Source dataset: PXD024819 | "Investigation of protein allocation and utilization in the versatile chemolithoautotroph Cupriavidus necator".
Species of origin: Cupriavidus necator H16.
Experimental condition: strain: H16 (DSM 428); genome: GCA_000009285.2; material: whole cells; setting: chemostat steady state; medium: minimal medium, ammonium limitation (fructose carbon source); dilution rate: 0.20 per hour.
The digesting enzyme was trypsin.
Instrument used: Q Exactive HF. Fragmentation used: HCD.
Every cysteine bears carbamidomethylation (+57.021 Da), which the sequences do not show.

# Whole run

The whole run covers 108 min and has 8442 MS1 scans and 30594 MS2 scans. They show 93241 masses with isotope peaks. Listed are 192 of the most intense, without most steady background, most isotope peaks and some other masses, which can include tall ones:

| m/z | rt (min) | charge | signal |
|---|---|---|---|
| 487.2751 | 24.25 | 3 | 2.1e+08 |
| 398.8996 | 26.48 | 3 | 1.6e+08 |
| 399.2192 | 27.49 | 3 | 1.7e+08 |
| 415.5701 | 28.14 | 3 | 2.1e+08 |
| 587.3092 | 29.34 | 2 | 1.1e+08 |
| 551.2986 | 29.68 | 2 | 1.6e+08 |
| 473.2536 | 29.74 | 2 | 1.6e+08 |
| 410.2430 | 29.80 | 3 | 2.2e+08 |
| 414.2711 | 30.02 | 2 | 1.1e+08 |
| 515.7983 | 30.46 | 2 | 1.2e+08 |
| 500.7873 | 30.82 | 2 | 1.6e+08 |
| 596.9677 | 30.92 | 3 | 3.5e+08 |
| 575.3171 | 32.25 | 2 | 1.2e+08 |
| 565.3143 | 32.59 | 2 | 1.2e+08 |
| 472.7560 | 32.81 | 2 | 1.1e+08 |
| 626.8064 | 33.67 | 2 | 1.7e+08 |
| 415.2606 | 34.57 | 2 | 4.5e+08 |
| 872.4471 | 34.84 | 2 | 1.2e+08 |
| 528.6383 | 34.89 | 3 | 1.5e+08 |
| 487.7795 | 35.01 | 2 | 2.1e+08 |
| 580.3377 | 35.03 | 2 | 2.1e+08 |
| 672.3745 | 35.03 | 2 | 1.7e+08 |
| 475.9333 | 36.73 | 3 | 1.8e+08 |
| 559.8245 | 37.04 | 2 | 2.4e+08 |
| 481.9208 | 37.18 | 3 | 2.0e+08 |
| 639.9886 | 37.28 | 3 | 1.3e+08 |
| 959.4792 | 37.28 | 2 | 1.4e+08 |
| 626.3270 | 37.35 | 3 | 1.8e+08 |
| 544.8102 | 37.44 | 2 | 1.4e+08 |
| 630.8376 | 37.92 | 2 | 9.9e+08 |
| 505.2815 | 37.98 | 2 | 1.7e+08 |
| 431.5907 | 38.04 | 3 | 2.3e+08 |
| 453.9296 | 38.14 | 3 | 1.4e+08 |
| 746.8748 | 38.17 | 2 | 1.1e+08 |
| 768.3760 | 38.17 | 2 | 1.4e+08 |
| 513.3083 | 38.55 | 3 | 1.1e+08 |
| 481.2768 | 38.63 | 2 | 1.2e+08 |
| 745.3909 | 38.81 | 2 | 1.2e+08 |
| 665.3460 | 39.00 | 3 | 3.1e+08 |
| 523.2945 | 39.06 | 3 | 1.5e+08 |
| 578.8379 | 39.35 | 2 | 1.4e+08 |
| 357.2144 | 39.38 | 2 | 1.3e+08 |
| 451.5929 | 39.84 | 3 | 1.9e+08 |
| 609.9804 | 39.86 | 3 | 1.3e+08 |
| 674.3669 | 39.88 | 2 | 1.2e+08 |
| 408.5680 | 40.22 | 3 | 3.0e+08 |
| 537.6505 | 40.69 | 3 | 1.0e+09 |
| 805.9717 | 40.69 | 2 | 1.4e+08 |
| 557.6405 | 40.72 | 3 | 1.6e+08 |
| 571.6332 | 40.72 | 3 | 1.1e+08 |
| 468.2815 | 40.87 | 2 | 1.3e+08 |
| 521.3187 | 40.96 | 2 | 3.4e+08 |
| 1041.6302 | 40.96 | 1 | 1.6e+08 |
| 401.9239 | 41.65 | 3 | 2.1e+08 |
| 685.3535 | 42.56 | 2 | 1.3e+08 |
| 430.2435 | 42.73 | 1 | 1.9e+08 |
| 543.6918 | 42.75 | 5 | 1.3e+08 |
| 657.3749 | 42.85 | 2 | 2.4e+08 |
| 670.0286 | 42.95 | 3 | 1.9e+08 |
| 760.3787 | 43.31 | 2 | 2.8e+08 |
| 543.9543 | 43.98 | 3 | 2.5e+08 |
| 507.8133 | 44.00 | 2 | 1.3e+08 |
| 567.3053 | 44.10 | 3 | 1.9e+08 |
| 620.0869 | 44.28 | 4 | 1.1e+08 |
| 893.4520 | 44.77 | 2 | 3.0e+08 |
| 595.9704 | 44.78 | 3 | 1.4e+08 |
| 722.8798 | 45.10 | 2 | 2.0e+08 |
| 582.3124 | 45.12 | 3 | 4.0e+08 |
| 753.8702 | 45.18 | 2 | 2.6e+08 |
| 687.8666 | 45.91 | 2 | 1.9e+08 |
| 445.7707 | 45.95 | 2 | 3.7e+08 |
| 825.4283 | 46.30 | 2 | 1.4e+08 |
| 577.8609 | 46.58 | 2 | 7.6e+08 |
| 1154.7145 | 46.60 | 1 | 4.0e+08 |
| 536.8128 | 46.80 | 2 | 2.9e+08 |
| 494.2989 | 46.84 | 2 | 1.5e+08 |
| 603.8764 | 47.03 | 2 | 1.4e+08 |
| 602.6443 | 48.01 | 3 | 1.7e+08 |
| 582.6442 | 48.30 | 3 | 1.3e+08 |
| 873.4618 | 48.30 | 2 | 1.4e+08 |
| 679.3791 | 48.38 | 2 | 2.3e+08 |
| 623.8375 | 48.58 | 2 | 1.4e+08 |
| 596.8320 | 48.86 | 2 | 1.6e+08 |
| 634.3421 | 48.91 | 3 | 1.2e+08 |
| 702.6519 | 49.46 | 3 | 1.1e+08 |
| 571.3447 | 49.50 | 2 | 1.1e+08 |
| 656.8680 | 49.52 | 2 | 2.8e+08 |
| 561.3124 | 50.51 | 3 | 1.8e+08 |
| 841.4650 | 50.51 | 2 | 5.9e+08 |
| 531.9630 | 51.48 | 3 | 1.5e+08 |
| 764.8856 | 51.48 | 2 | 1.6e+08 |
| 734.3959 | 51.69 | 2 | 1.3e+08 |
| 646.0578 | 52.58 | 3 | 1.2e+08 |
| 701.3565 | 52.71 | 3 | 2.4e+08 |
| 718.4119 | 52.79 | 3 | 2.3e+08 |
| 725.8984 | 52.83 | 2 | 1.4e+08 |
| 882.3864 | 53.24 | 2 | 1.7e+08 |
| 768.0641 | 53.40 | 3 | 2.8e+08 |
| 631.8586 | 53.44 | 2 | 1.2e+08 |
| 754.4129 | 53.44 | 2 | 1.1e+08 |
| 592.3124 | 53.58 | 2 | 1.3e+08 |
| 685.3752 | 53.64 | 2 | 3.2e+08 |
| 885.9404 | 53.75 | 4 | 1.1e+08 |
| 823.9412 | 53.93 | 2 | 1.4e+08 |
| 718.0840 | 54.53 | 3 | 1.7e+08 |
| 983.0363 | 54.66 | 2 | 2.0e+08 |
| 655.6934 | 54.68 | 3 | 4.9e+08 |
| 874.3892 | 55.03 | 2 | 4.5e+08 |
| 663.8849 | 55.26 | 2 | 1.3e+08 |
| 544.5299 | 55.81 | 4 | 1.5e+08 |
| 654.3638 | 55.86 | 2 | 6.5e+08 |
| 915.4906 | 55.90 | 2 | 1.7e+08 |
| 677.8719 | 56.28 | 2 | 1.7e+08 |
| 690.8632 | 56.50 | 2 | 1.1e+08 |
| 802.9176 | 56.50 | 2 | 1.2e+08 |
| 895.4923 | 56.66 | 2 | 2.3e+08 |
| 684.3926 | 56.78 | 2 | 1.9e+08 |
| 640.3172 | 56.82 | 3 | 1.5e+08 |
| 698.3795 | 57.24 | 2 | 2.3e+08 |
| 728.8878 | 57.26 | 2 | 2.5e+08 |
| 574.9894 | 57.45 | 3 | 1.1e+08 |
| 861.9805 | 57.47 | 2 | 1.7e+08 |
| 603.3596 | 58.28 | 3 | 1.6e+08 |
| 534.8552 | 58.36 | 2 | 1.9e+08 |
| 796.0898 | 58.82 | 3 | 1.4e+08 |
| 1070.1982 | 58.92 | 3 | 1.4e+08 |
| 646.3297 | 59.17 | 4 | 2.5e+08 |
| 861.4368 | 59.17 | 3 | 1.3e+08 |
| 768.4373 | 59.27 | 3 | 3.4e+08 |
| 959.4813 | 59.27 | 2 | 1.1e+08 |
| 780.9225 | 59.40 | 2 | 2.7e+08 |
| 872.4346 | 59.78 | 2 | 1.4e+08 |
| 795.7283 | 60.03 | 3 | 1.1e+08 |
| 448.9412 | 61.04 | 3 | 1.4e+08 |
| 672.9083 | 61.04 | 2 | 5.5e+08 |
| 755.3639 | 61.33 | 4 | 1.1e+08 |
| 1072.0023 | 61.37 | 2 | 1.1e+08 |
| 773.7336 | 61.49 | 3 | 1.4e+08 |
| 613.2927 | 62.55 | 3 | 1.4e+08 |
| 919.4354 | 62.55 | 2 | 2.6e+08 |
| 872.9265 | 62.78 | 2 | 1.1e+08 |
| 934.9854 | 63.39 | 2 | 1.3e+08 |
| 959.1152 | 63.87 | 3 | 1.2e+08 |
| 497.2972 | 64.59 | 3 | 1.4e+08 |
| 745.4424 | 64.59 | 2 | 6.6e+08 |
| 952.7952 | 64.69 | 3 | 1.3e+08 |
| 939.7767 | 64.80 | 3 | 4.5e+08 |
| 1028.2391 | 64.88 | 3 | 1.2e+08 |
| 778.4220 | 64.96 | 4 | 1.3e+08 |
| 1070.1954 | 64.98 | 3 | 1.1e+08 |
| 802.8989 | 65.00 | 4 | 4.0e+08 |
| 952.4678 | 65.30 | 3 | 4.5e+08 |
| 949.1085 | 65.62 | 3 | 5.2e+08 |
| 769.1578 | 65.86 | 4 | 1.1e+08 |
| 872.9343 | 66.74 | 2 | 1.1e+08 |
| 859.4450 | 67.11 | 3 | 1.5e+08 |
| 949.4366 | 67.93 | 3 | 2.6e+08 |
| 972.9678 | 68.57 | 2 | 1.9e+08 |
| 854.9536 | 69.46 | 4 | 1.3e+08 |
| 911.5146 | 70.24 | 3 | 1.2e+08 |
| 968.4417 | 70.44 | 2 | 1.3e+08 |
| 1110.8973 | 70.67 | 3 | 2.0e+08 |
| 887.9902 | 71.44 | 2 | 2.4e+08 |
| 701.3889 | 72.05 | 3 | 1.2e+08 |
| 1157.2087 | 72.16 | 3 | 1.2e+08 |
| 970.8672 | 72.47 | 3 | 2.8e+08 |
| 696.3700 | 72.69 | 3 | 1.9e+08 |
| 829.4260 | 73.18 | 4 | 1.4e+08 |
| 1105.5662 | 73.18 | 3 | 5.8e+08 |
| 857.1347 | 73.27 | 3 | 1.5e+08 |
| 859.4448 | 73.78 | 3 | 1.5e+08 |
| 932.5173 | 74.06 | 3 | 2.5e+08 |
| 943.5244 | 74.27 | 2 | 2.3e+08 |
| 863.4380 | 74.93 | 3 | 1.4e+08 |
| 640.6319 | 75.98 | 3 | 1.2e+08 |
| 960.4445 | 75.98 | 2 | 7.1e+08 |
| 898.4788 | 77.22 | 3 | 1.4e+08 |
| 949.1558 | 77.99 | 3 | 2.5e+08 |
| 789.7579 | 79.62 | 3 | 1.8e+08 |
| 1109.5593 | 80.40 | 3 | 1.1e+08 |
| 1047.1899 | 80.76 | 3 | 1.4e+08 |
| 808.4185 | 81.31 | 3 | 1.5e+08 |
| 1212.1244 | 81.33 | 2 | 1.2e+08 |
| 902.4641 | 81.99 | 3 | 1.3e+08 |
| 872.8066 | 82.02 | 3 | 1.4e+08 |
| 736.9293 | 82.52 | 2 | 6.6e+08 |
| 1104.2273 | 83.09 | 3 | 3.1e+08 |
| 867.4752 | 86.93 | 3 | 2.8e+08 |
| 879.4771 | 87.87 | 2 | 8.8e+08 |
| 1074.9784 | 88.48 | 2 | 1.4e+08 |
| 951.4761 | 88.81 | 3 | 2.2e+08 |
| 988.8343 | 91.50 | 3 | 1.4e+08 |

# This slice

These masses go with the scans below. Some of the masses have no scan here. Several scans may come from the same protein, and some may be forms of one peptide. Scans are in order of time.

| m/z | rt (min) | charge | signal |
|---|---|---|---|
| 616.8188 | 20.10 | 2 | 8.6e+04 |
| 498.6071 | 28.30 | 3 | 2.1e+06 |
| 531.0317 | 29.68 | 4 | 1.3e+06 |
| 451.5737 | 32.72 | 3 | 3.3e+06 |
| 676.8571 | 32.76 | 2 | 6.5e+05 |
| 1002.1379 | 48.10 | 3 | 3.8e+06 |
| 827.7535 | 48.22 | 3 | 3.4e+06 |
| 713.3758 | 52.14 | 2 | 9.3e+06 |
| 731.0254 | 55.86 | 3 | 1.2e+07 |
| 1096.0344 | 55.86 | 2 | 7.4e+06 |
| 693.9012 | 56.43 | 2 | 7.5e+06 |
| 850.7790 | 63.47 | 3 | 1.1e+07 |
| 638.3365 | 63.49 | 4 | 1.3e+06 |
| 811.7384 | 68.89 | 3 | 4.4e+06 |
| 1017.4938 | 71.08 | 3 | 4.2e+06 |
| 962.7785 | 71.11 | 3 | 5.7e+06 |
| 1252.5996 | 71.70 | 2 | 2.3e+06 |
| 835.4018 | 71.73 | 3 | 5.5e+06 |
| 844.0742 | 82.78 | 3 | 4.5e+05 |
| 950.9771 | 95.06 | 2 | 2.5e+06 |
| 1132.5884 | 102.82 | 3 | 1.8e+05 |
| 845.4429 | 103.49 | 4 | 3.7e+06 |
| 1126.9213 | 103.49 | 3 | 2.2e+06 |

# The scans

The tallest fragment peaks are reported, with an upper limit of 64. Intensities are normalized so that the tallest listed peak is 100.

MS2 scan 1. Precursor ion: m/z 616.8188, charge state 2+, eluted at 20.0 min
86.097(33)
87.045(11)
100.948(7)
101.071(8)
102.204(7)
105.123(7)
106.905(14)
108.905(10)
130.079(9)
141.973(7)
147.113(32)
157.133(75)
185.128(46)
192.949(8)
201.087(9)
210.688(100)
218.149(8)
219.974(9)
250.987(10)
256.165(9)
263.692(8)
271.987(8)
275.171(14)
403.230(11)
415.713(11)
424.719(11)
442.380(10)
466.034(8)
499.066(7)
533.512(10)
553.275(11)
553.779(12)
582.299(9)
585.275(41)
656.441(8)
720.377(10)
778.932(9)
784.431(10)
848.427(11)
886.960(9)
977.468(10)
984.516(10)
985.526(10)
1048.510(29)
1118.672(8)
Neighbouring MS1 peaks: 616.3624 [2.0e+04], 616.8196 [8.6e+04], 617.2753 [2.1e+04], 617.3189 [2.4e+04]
Peak annotations:
- imm(L/I), 86.097
- imm(Q), 101.071
- y1, 147.113
- a2, 157.133
- b2, 185.128
- int. AE, 201.087
- y2, 218.149
- b3, 256.165
- y3, 275.171
- y4, 403.230
- y8++, 424.719
- y7, 720.377
- y8-CH4SO, 784.431
- y8, 848.427
- y9, 977.468
- y10-CH4SO, 984.516
- y10-CH4SO isotope, 985.526
- y10, 1048.510
Top hit: AIAEQM(ox)AVQGAK, high, 99%
Protein: Dehydrogenase with different specificities (H16_B1240, Q0K1U4)

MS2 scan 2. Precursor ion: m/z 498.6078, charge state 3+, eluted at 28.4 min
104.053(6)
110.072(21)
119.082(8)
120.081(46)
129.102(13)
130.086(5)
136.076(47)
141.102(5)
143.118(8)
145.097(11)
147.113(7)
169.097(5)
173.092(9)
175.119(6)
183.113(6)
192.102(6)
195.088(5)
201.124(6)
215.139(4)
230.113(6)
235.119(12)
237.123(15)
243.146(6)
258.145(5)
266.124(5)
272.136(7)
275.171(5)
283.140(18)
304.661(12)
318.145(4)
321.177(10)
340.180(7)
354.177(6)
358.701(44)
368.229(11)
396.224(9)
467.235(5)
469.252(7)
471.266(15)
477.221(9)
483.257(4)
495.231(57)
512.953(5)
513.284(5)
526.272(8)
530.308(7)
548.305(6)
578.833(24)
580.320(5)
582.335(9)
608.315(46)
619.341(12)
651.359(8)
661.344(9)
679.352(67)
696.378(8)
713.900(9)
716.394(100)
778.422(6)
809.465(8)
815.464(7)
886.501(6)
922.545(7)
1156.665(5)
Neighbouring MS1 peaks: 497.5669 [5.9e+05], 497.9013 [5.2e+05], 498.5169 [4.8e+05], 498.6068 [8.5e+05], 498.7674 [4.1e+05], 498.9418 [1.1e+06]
Peak annotations:
- imm(H), 110.072
- y1-H2O, 129.102
- y1-NH3, 130.086
- int. PA-CO, 141.102
- int. TA-CO, 145.097
- y1, 147.113
- int. PA, 169.097
- int. TA, 173.092
- int. IS-H2O, 183.113
- b2, 195.088
- int. IS, 201.124
- int. AGT, 230.113
- b3, 266.124
- int. PAN, 283.140
- b7++, 304.661
- y3, 321.177
- b8++, 340.180
- y7++, 358.701
- int. PANI, 396.224
- a6, 467.235
- b6-H2O, 477.221
- int. PANIS, 483.257
- b6, 495.231
- y5, 548.305
- a7, 580.320
- b7, 608.315
- y6, 619.341
- a8, 651.359
- b8-H2O, 661.344
- b8, 679.352
- y7, 716.394
- b9, 778.422
- y8, 815.464
- y9, 886.501
Top hit: HGAGTAIAVPANISSK, high, 99%
Protein: Dehydrogenase with different specificities (H16_B1240, Q0K1U4)

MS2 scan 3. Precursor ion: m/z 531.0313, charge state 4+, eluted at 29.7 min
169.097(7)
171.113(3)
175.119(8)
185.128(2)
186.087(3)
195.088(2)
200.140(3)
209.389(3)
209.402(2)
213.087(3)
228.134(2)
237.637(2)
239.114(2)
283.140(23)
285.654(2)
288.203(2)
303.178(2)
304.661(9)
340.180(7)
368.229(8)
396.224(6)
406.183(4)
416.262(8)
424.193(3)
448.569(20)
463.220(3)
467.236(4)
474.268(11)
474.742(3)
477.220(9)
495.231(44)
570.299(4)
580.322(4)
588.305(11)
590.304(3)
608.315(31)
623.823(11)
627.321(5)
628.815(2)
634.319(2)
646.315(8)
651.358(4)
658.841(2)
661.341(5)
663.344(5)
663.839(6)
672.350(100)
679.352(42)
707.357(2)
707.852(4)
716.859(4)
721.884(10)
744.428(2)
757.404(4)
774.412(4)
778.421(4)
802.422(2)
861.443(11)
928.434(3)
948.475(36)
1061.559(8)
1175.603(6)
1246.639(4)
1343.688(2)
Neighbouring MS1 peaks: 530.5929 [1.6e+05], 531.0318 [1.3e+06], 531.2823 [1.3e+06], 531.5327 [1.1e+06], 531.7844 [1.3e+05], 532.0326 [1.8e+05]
Relative to scan 2, the neutral mass is about 627.29 Da heavier. Recurring here: scan 2's b2, b6, b7, b7++, b8, b8++ and b9. Moved by the same mass: that scan's y1 to 774.412 (y6 here), y3 to 948.475 (y8 here), y5 to 1175.603 (y10 here), y6 to 1246.639 (y11 here), y7 to 1343.688 (y12 here).
Peak annotations:
- int. PA, 169.097
- int. AV, 171.113
- y1, 175.119
- int. AI, 185.128
- int. AN, 186.087
- b2, 195.088
- int. NI-CO, 200.140
- int. NI, 228.134
- b6-H2O++, 239.114
- int. PAN, 283.140
- y2, 303.178
- b7++, 304.661
- b8++, 340.180
- int. PANI, 396.224
- b5-H2O, 406.183
- y3, 416.262
- b5, 424.193
- y12+++, 448.569
- a6, 467.236
- y8++, 474.742
- b6-H2O, 477.220
- b6, 495.231
- a7, 580.322
- y10++, 588.305
- b7-H2O, 590.304
- b7, 608.315
- y11++, 623.823
- y5, 646.315
- a8, 651.358
- b8-H2O, 661.341
- y12-H2O++, 663.344
- y12-NH3++, 663.839
- y12++, 672.350
- b8, 679.352
- y13++, 721.884
- y14++, 757.404
- y6, 774.412
- b9, 778.421
- y7, 861.443
- y8, 948.475
- y9, 1061.559
- y10, 1175.603
- y11, 1246.639
- y12, 1343.688
Top hit: HGAGTAIAVPANISSKDDLQR, high, 99%
Protein: Dehydrogenase with different specificities (H16_B1240, Q0K1U4)

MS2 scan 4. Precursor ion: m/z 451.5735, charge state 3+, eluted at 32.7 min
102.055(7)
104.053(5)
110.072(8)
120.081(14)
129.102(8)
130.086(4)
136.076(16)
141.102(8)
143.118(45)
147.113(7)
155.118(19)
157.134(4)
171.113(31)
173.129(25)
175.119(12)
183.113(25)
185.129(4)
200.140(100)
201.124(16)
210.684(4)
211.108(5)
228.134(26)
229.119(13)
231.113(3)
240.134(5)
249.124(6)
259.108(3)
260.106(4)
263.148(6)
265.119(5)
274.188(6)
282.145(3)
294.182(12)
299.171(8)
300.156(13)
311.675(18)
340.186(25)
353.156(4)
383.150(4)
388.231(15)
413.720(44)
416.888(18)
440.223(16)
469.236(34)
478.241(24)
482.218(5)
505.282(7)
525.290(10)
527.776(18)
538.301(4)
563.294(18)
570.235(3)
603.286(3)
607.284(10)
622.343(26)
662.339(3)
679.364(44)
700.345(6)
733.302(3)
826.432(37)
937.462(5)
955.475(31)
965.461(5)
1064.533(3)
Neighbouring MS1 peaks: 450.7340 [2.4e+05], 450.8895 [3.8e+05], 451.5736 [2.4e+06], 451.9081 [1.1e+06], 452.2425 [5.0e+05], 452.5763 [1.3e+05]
Peak annotations:
- imm(E), 102.055
- imm(H), 110.072
- imm(F), 120.081
- int. AV-CO, 143.118
- int. LA-CO, 157.134
- int. AV, 171.113
- y1, 175.119
- int. LA, 185.129
- a2, 200.140
- int. VE-CO, 201.124
- b2-NH3, 211.108
- b2, 228.134
- int. VE, 229.119
- y4++, 263.148
- y2, 274.188
- b3-NH3, 282.145
- b3, 299.171
- int. AVE, 300.156
- y5++, 311.675
- y6++, 340.186
- y3, 388.231
- y7++, 413.720
- y8-H2O++, 469.236
- y8++, 478.241
- y4, 525.290
- y9++, 527.776
- y10++, 563.294
- y5, 622.343
- y6-NH3, 662.339
- y6, 679.364
- y7, 826.432
- y8-H2O, 937.462
- y8, 955.475
Top hit: NLAVEFGPHNVR, high, 99%
Protein: Dehydrogenase with different specificities (H16_B1240, Q0K1U4)

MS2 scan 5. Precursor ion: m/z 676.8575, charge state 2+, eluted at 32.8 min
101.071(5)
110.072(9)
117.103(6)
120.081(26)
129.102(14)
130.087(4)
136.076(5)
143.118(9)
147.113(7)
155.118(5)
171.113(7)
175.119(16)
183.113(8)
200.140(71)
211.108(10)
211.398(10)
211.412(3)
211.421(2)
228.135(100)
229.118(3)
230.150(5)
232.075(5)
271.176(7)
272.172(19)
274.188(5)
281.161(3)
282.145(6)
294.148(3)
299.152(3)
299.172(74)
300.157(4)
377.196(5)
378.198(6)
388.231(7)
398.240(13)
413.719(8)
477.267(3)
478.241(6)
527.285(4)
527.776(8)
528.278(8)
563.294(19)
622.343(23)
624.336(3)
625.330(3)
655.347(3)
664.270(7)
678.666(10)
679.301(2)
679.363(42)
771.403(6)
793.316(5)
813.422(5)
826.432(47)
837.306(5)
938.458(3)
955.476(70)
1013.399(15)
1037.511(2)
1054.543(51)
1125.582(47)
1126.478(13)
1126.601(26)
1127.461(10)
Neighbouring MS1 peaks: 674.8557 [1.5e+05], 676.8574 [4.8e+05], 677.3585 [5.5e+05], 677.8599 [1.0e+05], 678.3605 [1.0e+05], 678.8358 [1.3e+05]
The same neutral mass as scan 4, at another charge and at about the same time. Shared peaks include scan 4's y5, y6, y7, y7++, y8, y8++, y9++ and y10++.
Peak annotations:
- imm(H), 110.072
- imm(F), 120.081
- int. AV-CO, 143.118
- int. AV, 171.113
- y1, 175.119
- a2, 200.140
- b2-NH3, 211.108
- b2, 228.135
- int. VE, 229.118
- a3, 271.176
- y2, 274.188
- b3-H2O, 281.161
- b3-NH3, 282.145
- b3, 299.172
- int. AVE, 300.157
- y3, 388.231
- b4, 398.240
- y7++, 413.719
- y8++, 478.241
- b5, 527.285
- y9++, 527.776
- y9++ isotope, 528.278
- y10++, 563.294
- y5, 622.343
- y6, 679.363
- y7, 826.432
- y8, 955.476
- y9-NH3, 1037.511
- y9, 1054.543
- y10, 1125.582
Top hit: NLAVEFGPHNVR, high, 99%
Protein: Dehydrogenase with different specificities (H16_B1240, Q0K1U4)

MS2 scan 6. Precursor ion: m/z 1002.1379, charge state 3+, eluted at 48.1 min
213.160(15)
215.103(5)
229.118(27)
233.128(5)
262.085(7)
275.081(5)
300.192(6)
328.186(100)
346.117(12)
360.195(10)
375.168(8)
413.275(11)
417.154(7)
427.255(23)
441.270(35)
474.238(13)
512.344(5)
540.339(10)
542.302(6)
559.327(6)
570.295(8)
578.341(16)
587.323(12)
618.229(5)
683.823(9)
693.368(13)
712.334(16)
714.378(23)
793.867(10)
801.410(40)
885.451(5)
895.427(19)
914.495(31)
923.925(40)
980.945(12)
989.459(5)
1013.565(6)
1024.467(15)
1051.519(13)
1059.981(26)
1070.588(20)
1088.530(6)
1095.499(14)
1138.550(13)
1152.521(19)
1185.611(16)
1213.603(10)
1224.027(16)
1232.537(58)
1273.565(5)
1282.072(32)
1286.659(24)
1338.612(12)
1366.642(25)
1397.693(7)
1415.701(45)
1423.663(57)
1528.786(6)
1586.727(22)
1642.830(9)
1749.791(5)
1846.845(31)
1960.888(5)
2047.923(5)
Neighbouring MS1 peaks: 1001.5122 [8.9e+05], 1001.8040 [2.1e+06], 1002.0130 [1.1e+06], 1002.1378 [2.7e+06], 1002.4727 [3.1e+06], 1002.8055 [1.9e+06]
Peak annotations:
- int. VL, 213.160
- int. DV, 215.103
- b2, 229.118
- int. CN, 275.081
- a3, 300.192
- b3, 328.186
- int. CNA, 346.117
- int. NPY, 375.168
- a4, 413.275
- int. CNAA, 417.154
- int. DVLV, 427.255
- b4, 441.270
- a5, 512.344
- b5, 540.339
- y4, 578.341
- y12++, 683.823
- y5, 693.368
- y13++, 712.334
- y14++, 793.867
- b8, 885.451
- y7, 895.427
- y16++, 923.925
- y17++, 980.945
- y18++, 1024.467
- y9, 1051.519
- y19++, 1059.981
- y20++, 1095.499
- y10, 1138.550
- y21++, 1152.521
- y22-NH3++, 1224.027
- y22++, 1232.537
- y23-NH3++, 1273.565
- y23++, 1282.072
- y24++, 1338.612
- y12, 1366.642
- y13, 1423.663
- y14, 1586.727
- y15, 1749.791
- y16, 1846.845
- y17, 1960.888
- y18, 2047.923
Top hit: IDVLVCNAASNPYYGPMSGVSDDQFRK via the M+1 peak, high, 99%
Protein: Dehydrogenase with different specificities (H16_B1240, Q0K1U4)

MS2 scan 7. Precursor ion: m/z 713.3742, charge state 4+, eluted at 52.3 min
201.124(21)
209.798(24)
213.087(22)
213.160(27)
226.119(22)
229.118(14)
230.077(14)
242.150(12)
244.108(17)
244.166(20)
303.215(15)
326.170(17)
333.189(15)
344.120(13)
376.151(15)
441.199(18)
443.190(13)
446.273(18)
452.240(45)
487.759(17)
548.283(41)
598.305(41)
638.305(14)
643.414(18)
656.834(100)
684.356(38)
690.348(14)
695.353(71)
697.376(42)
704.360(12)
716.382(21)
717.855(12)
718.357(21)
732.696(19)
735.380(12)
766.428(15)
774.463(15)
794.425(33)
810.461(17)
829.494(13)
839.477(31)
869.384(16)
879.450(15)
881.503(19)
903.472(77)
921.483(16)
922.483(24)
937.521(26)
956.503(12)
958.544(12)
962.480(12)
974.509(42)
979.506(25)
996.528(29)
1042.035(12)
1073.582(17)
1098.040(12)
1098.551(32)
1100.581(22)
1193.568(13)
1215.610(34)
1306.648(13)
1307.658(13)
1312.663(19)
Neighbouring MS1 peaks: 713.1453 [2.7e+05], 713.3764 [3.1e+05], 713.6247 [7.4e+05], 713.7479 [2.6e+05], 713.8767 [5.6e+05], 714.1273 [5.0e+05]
Peak annotations:
- b2, 213.160
- y2, 303.215
- y7++, 452.240
- y8++, 487.759
- p-CH4SO++++, 697.376
- y7-CH4SO, 839.477
- y7, 903.472
- y8-H2O, 956.503
- y8, 974.509
- y17++, 1042.035
- y9, 1073.582
Top hit: VLDNNVISNHWLIQMVAPQM(ox)IDRK, fairly high, 90%
Protein: Dehydrogenase with different specificities (H16_B1240, Q0K1U4)
Probably co-isolated: IPDYYMNLVAVK (2+, m/z 713.38): b3 326.170, y6 643.414, y8 937.521, y9 1100.581, y10 1215.610, y11 1312.663

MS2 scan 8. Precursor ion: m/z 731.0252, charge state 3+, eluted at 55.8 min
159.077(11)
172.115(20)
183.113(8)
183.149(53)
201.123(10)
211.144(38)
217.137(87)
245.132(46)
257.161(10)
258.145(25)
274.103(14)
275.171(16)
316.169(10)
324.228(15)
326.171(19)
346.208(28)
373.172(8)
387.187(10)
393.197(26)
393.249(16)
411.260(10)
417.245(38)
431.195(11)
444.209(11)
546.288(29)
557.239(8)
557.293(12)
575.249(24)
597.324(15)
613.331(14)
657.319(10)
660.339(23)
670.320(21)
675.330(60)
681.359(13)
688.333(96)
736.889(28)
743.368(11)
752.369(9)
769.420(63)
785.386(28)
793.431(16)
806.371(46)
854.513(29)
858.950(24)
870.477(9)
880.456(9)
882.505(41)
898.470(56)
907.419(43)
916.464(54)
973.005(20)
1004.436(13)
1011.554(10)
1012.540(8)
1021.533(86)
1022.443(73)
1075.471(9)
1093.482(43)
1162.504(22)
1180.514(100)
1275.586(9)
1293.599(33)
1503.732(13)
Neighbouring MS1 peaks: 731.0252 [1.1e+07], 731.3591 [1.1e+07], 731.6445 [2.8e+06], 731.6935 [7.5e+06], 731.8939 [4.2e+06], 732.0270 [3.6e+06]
Peak annotations:
- int. SA, 159.077
- int. IS-H2O, 183.113
- int. LP-CO, 183.149
- int. IS, 201.123
- int. LP, 211.144
- a2, 217.137
- b2, 245.132
- y2-H2O, 257.161
- y2-NH3, 258.145
- int. ADS, 274.103
- y2, 275.171
- b3, 316.169
- int. LPI, 324.228
- y3, 346.208
- int. DSGL, 373.172
- int. LADS, 387.187
- int. PIIS, 411.260
- y4, 417.245
- b4, 431.195
- y5, 546.288
- b6-H2O, 557.239
- b6, 575.249
- int. PIISAD, 597.324
- y6-H2O, 657.319
- a7, 660.339
- b7-H2O, 670.320
- y6, 675.330
- b7, 688.333
- y14-H2O++, 743.368
- y14++, 752.369
- b8, 785.386
- y7, 806.371
- a9, 870.477
- b9-H2O, 880.456
- b9, 898.470
- y8, 907.419
- y9-H2O, 1004.436
- b10, 1011.554
- y9, 1022.443
- y10-H2O, 1075.471
- y10, 1093.482
- y11-H2O, 1162.504
- y11, 1180.514
- y12-H2O, 1275.586
- y12, 1293.599
- y14, 1503.732
Top hit: MLADSGLPIISADTMEEAAQK, high, 99%
Protein: Succinate--CoA ligase [ADP-forming] subunit beta (sucC, Q0KE75)

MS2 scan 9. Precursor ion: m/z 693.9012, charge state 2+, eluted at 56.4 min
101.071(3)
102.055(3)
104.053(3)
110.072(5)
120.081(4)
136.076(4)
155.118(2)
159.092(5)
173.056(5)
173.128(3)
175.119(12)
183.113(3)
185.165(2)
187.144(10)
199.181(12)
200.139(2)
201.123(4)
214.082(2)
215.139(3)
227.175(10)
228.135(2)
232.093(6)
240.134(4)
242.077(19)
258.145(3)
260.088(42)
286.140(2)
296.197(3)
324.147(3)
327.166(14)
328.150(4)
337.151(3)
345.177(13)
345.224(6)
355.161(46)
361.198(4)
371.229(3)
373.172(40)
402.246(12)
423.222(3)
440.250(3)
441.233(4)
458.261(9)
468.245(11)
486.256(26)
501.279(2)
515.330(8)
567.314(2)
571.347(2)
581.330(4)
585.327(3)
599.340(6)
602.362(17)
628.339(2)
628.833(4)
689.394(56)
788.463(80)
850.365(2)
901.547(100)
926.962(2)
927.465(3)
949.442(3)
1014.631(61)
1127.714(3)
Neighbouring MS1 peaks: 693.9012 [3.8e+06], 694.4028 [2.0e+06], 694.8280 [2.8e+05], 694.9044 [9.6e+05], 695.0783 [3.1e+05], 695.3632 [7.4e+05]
Peak annotations:
- b2, 173.056
- int. SI-CO, 173.128
- y1, 175.119
- int. SI-H2O, 183.113
- int. II-CO, 199.181
- int. SI, 201.123
- int. II, 227.175
- int. IGG, 228.135
- a3, 232.093
- int. GSI-H2O, 240.134
- b3-H2O, 242.077
- int. GSI, 258.145
- b3, 260.088
- a4, 345.177
- y3, 345.224
- b4-H2O, 355.161
- int. GSII, 371.229
- b4, 373.172
- y4, 402.246
- a5, 458.261
- b5-H2O, 468.245
- b5, 486.256
- y5, 515.330
- a6, 571.347
- b6-H2O, 581.330
- b6, 599.340
- y6, 602.362
- y7, 689.394
- y8, 788.463
- y9, 901.547
- y10, 1014.631
- y11, 1127.714
Top hit: DGSIIIVSSIGGLR, high, 99%
Protein: Dehydrogenase with different specificities (H16_B1240, Q0K1U4)

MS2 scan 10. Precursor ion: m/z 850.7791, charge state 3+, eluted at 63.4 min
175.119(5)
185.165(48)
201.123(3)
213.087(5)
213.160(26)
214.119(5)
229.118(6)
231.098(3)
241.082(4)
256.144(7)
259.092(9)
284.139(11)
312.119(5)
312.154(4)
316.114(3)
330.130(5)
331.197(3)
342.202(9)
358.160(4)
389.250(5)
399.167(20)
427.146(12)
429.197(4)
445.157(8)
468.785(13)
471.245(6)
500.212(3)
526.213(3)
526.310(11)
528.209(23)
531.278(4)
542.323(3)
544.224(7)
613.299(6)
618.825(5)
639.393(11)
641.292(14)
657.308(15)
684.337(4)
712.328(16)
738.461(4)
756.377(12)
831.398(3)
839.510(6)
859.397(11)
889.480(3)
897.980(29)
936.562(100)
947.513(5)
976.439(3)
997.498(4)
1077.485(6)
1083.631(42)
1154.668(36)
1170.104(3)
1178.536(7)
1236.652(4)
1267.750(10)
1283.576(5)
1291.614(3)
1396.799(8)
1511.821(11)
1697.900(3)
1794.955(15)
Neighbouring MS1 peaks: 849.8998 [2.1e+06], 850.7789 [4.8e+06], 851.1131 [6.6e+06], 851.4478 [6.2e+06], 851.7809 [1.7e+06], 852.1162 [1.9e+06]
Peak annotations:
- y1, 175.119
- a2, 185.165
- int. TV, 201.123
- b2, 213.160
- int. VE, 229.118
- int. EE-CO, 231.098
- int. EE-H2O, 241.082
- int. PW-CO, 256.144
- int. EE, 259.092
- int. PW, 284.139
- int. EEA-H2O, 312.119
- int. DVP, 312.154
- int. EAD, 316.114
- int. EEA, 330.130
- b3, 342.202
- int. VEE, 358.160
- y3, 389.250
- int. PWD, 399.167
- int. VEEA, 429.197
- int. EEAD, 445.157
- y8++, 468.785
- b4, 471.245
- y4, 526.310
- int. PWDE, 528.209
- y9++, 542.323
- y5, 639.393
- int. PWDEL, 641.292
- b6, 657.308
- int. PWDELA, 712.328
- y6, 738.461
- b7, 756.377
- y7, 839.510
- y15++, 897.980
- y8, 936.562
- y16++, 947.513
- y9, 1083.631
- y10, 1154.668
- y11, 1267.750
- b11, 1283.576
- y12, 1396.799
- y13, 1511.821
- y14, 1697.900
- y15, 1794.955
Top hit: LVEEADVPWDELAFPTVIHTLR, high, 99%
Protein: ADP-ribose pyrophosphatase (H16_A1404, Q0KBT1)

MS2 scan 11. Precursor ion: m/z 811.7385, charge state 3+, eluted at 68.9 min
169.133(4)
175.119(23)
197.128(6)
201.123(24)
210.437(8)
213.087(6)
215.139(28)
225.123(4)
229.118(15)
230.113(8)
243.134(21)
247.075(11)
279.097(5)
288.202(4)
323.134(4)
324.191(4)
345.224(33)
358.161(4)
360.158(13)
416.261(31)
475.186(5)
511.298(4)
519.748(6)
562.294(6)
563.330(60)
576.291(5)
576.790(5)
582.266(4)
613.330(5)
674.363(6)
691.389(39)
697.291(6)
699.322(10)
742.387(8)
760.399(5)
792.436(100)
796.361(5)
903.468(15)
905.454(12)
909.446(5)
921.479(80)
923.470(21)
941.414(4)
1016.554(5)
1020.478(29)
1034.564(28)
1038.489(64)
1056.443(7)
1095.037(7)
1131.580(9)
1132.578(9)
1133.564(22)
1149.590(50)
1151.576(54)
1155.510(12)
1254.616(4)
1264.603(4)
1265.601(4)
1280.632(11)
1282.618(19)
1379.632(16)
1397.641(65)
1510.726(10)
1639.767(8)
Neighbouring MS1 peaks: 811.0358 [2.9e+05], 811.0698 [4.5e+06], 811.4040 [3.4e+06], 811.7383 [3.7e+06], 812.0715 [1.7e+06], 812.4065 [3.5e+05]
Peak annotations:
- y1, 175.119
- int. DL-CO, 201.123
- a2, 215.139
- b2-H2O, 225.123
- int. DL, 229.118
- int. TQ, 230.113
- b2, 243.134
- int. MD, 247.075
- int. YD, 279.097
- y2, 288.202
- b3-H2O, 324.191
- y3, 345.224
- int. DLE, 358.161
- int. DLM, 360.158
- y4, 416.261
- int. DLMD, 475.186
- b8++, 519.748
- y5, 563.330
- b9++, 576.291
- b9++ isotope, 576.790
- int. DRFY, 582.266
- b5, 613.330
- y6-NH3, 674.363
- y6, 691.389
- b11++, 699.322
- b6-H2O, 742.387
- b6, 760.399
- y7, 792.436
- y8-H2O, 903.468
- b7-H2O, 905.454
- y8, 921.479
- b7, 923.470
- y9-H2O, 1016.554
- b8-H2O, 1020.478
- y9, 1034.564
- b8, 1038.489
- y18++, 1095.037
- y10-H2O, 1131.580
- y10-H2O isotope, 1132.578
- b9-H2O, 1133.564
- y10, 1149.590
- b9, 1151.576
- a10, 1254.616
- b10-H2O, 1264.603
- b10-H2O isotope, 1265.601
- y11, 1280.632
- b10, 1282.618
- b11-H2O, 1379.632
- b11, 1397.641
- b12, 1510.726
- b13, 1639.767
Top hit: ELVDRFYDLMDLETQFAGLR via the M+2 peak, high, 99%
Protein: Hemoglobin-like protein (H16_A1023, Q0KCV6) (or a close relative)

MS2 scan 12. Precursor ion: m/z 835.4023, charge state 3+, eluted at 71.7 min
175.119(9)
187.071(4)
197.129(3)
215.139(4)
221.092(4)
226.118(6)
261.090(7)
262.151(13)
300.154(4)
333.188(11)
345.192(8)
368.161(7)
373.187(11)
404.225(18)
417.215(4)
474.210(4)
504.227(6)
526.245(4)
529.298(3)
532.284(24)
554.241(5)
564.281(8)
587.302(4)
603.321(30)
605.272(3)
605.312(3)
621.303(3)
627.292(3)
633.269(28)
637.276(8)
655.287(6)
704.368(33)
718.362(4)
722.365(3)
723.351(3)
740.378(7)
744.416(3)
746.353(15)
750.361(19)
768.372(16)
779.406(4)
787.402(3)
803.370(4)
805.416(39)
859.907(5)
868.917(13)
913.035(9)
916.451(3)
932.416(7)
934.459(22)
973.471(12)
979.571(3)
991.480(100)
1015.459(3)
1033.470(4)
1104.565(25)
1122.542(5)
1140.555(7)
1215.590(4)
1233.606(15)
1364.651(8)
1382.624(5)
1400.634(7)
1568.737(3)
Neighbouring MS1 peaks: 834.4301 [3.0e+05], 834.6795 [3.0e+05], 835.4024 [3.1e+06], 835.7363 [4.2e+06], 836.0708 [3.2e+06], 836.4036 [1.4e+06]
Peak annotations:
- y1, 175.119
- int. GE, 187.071
- int. TL-H2O, 197.129
- int. TL, 215.139
- b2, 221.092
- int. PAG, 226.118
- int. ME, 261.090
- y2, 262.151
- int. EIG, 300.154
- y3, 333.188
- b3, 368.161
- int. PAGF, 373.187
- y4, 404.225
- int. PAGFM, 504.227
- a4, 526.245
- y5, 532.284
- b4, 554.241
- y6, 603.321
- a5, 627.292
- int. PAGFME, 633.269
- b5-H2O, 637.276
- b5, 655.287
- y7, 704.368
- a6, 740.378
- b6-H2O, 750.361
- b6, 768.372
- y8-H2O, 787.402
- y8, 805.416
- y17-H2O++, 859.907
- y17++, 868.917
- y9-H2O, 916.451
- y9, 934.459
- y10-H2O, 973.471
- y10, 991.480
- y11, 1104.565
- b10-H2O, 1122.542
- b10, 1140.555
- y12-H2O, 1215.590
- y12, 1233.606
- y13, 1364.651
- b12-H2O, 1382.624
- b12, 1400.634
- y15, 1568.737
Top hit: YGFWTLPAGFMEIGETTAQAASR, high, 99%
Protein: ADP-ribose pyrophosphatase (H16_A1404, Q0KBT1)

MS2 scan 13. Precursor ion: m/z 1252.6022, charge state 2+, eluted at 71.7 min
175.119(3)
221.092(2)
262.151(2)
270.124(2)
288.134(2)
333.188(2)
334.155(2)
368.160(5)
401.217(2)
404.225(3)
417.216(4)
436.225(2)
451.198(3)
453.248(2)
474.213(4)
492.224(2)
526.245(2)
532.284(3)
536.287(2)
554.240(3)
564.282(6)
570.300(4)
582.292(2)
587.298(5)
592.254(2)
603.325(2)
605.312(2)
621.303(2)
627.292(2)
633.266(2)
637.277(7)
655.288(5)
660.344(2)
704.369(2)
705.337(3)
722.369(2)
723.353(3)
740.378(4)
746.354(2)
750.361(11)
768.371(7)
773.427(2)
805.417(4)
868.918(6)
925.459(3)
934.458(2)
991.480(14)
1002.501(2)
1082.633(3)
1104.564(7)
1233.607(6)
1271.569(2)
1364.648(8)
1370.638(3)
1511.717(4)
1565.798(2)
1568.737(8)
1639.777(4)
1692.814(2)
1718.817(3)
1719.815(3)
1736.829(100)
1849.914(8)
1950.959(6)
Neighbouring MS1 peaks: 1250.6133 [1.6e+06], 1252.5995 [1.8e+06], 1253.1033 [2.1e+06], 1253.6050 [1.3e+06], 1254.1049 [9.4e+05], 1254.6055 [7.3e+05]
Same neutral mass as scan 12, at another charge and at about the same time. Shared peaks include scan 12's y8, y9, y10, y11, y12, y13, y15 and y17++.
Peak annotations:
- y1, 175.119
- b2, 221.092
- y2, 262.151
- int. WT-H2O, 270.124
- int. WT, 288.134
- y3, 333.188
- int. FW, 334.155
- b3, 368.160
- int. WTL, 401.217
- y4, 404.225
- int. GFWT, 492.224
- a4, 526.245
- y5, 532.284
- b4, 554.240
- y6, 603.325
- a5, 627.292
- int. PAGFME, 633.266
- b5-H2O, 637.277
- b5, 655.288
- y7, 704.369
- a6, 740.378
- b6-H2O, 750.361
- b6, 768.371
- y8, 805.417
- y17++, 868.918
- y18++, 925.459
- y9, 934.458
- y10, 991.480
- y11, 1104.564
- y12, 1233.607
- y13, 1364.648
- y14, 1511.717
- y15, 1568.737
- y16, 1639.777
- y17-H2O, 1718.817
- y17-NH3, 1719.815
- y17, 1736.829
- y18, 1849.914
- y19, 1950.959
Top hit: YGFWTLPAGFMEIGETTAQAASR, high, 99%
Protein: ADP-ribose pyrophosphatase (H16_A1404, Q0KBT1)

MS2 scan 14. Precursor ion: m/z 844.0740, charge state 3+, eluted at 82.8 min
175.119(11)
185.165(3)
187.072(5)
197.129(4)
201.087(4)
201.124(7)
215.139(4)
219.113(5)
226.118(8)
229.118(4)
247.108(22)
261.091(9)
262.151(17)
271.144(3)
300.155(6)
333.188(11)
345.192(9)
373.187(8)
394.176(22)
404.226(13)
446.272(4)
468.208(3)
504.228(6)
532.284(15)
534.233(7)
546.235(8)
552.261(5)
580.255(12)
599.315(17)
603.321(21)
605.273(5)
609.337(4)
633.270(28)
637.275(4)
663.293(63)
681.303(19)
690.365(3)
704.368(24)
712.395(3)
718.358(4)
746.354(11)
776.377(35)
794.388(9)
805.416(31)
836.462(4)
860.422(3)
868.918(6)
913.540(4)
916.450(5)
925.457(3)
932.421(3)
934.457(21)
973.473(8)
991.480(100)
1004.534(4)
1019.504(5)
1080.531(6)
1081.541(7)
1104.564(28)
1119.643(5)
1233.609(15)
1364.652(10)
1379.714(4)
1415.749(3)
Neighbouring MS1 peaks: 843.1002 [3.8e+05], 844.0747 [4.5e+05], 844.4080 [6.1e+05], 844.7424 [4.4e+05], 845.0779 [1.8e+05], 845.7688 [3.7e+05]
Relative to scan 13, the neutral mass is about 26.01 Da heavier. The peaks in common include scan 13's y8, y9, y10, y11, y12, y13, y17++ and y18++. Shifted by that mass: scan 13's b2 to 247.108, b3 to 394.176, b4 to 580.255, b5 to 681.303, b6 to 794.388.
Peak annotations:
- y1, 175.119
- int. GE, 187.072
- int. TL-H2O, 197.129
- int. TL, 215.139
- a2, 219.113
- int. PAG, 226.118
- b2, 247.108
- int. ME, 261.091
- y2, 262.151
- int. EIG, 300.155
- y3, 333.188
- int. PAGF, 373.187
- b3, 394.176
- y4, 404.226
- int. PAGFM, 504.228
- y5, 532.284
- a4, 552.261
- b4, 580.255
- y6, 603.321
- int. PAGFME, 633.270
- b5-H2O, 663.293
- b5, 681.303
- y7, 704.368
- b6-H2O, 776.377
- b6, 794.388
- y8, 805.416
- y17++, 868.918
- y9-H2O, 916.450
- y18++, 925.457
- y9, 934.457
- y10-H2O, 973.473
- y10, 991.480
- b9, 1019.504
- y11, 1104.564
- y12, 1233.609
- y13, 1364.652
Top hit: (+26)-YGFWTLPAGFMEIGETTAQAASR, fairly high, 90%
Protein: ADP-ribose pyrophosphatase (H16_A1404, Q0KBT1)

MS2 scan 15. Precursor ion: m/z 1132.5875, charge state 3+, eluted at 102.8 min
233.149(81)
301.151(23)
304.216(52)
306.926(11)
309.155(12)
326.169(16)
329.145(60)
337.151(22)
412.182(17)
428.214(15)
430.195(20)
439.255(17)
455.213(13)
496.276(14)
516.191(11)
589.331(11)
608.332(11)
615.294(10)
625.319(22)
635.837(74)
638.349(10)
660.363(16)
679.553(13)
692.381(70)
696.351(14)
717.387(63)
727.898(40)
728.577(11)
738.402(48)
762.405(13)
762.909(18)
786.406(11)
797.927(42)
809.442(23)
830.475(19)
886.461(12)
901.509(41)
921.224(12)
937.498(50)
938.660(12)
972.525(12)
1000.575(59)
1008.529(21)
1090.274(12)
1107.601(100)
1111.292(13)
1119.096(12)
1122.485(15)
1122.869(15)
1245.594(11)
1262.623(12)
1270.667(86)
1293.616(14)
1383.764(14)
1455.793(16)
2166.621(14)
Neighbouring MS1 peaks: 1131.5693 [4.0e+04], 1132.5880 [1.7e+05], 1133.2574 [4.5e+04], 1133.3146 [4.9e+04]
Peak annotations:
- y2, 233.149
- int. ASAA, 301.151
- int. EPV, 326.169
- int. VDGG, 329.145
- int. PVEI, 439.255
- int. EPVE, 455.213
- b5, 496.276
- b6, 625.319
- b7, 738.402
- b8, 809.442
- b10, 937.498
- b11, 1008.529
- b12, 1107.601
- b13, 1270.667
Top hit: IGEPVEIAGAAVYLASAASTFM(ox)TGQALVVDGGVTI via the M+1 peak, fairly high, 90%
Protein: Dehydrogenase with different specificities (H16_B1240, Q0K1U4)

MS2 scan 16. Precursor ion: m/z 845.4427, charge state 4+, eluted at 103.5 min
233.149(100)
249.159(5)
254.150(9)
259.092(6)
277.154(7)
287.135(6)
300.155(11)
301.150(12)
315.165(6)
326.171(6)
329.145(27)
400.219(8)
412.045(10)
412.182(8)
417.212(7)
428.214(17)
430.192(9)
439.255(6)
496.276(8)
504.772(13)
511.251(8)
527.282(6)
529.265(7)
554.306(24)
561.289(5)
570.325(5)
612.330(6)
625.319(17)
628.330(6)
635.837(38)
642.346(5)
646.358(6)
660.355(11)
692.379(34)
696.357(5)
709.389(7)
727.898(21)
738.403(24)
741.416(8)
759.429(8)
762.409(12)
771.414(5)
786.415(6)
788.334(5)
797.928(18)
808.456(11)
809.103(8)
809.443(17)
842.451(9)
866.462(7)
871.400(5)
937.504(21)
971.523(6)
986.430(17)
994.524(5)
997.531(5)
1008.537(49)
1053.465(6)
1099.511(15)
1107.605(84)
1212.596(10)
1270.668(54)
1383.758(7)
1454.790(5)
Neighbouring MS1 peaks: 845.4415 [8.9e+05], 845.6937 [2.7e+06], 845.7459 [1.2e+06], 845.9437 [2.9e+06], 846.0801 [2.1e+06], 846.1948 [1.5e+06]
Peak annotations:
- y2, 233.149
- int. YL-CO, 249.159
- int. YL, 277.154
- int. TGQ, 287.135
- b3, 300.155
- int. ASAA, 301.150
- int. GGVT, 315.165
- int. EPV, 326.171
- int. VDGG, 329.145
- int. PVEI, 439.255
- b5, 496.276
- y6, 561.289
- b6, 625.319
- y7-H2O, 642.346
- y7, 660.355
- b7, 738.403
- y8-H2O, 741.416
- y8, 759.429
- b8, 809.443
- b9, 866.462
- b10, 937.504
- b11, 1008.537
- b12, 1107.605
- b13, 1270.668
- b14, 1383.758
- b15, 1454.790
Top hit: IGEPVEIAGAAVYLASAASTFMTGQALVVDGGVTI, fairly high, 90%
Protein: Dehydrogenase with different specificities (H16_B1240, Q0K1U4)

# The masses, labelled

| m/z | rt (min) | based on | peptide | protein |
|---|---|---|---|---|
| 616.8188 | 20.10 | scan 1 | AIAEQM(ox)AVQGAK | Dehydrogenase with different specificities (Q0K1U4) |
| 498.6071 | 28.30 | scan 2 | HGAGTAIAVPANISSK | Dehydrogenase with different specificities (Q0K1U4) |
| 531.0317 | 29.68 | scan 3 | HGAGTAIAVPANISSKDDLQR | Dehydrogenase with different specificities (Q0K1U4) |
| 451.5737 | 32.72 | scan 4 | NLAVEFGPHNVR | Dehydrogenase with different specificities (Q0K1U4) |
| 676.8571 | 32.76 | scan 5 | NLAVEFGPHNVR | Dehydrogenase with different specificities (Q0K1U4) |
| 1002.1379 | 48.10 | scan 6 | IDVLVCNAASNPYYGPMSGVSDDQFRK via the M+1 peak | Dehydrogenase with different specificities (Q0K1U4) |
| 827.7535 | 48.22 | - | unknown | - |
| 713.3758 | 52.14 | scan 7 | VLDNNVISNHWLIQMVAPQM(ox)IDRK | Dehydrogenase with different specificities (Q0K1U4) |
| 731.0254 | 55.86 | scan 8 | MLADSGLPIISADTMEEAAQK | sucC |
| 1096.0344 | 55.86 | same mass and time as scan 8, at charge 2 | MLADSGLPIISADTMEEAAQK | sucC |
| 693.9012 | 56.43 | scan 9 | DGSIIIVSSIGGLR | Dehydrogenase with different specificities (Q0K1U4) |
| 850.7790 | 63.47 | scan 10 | LVEEADVPWDELAFPTVIHTLR | ADP-ribose pyrophosphatase (Q0KBT1) |
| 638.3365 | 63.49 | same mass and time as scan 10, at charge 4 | LVEEADVPWDELAFPTVIHTLR | ADP-ribose pyrophosphatase (Q0KBT1) |
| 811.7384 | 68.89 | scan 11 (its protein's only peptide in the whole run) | ELVDRFYDLMDLETQFAGLR via the M+2 peak | Hemoglobin-like protein (Q0KCV6) (or a close relative) (rests on one peptide) |
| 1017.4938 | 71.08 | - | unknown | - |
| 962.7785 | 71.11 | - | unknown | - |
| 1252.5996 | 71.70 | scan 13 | YGFWTLPAGFMEIGETTAQAASR | ADP-ribose pyrophosphatase (Q0KBT1) |
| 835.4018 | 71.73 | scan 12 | YGFWTLPAGFMEIGETTAQAASR | ADP-ribose pyrophosphatase (Q0KBT1) |
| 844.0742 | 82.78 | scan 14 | (+26)-YGFWTLPAGFMEIGETTAQAASR | ADP-ribose pyrophosphatase (Q0KBT1) |
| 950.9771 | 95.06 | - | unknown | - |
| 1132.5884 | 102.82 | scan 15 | IGEPVEIAGAAVYLASAASTFM(ox)TGQALVVDGGVTI via the M+1 peak | Dehydrogenase with different specificities (Q0K1U4) |
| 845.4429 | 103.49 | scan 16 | IGEPVEIAGAAVYLASAASTFMTGQALVVDGGVTI | Dehydrogenase with different specificities (Q0K1U4) |
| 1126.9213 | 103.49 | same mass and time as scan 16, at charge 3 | IGEPVEIAGAAVYLASAASTFMTGQALVVDGGVTI | Dehydrogenase with different specificities (Q0K1U4) |

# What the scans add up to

- Scans 1, 2, 3, 4, 5, 6, 7, 9, 15 and 16: 8 peptides of Dehydrogenase with different specificities (H16_B1240, Q0K1U4). These scans cover residues 23-34, 56-76, 88-152, 173-184 and 220-254 of its 254 residues.
- Scans 10, 12, 13 and 14: 2 peptides of ADP-ribose pyrophosphatase (H16_A1404, Q0KBT1). These scans cover residues 62-84 and 135-156 of its 194 residues.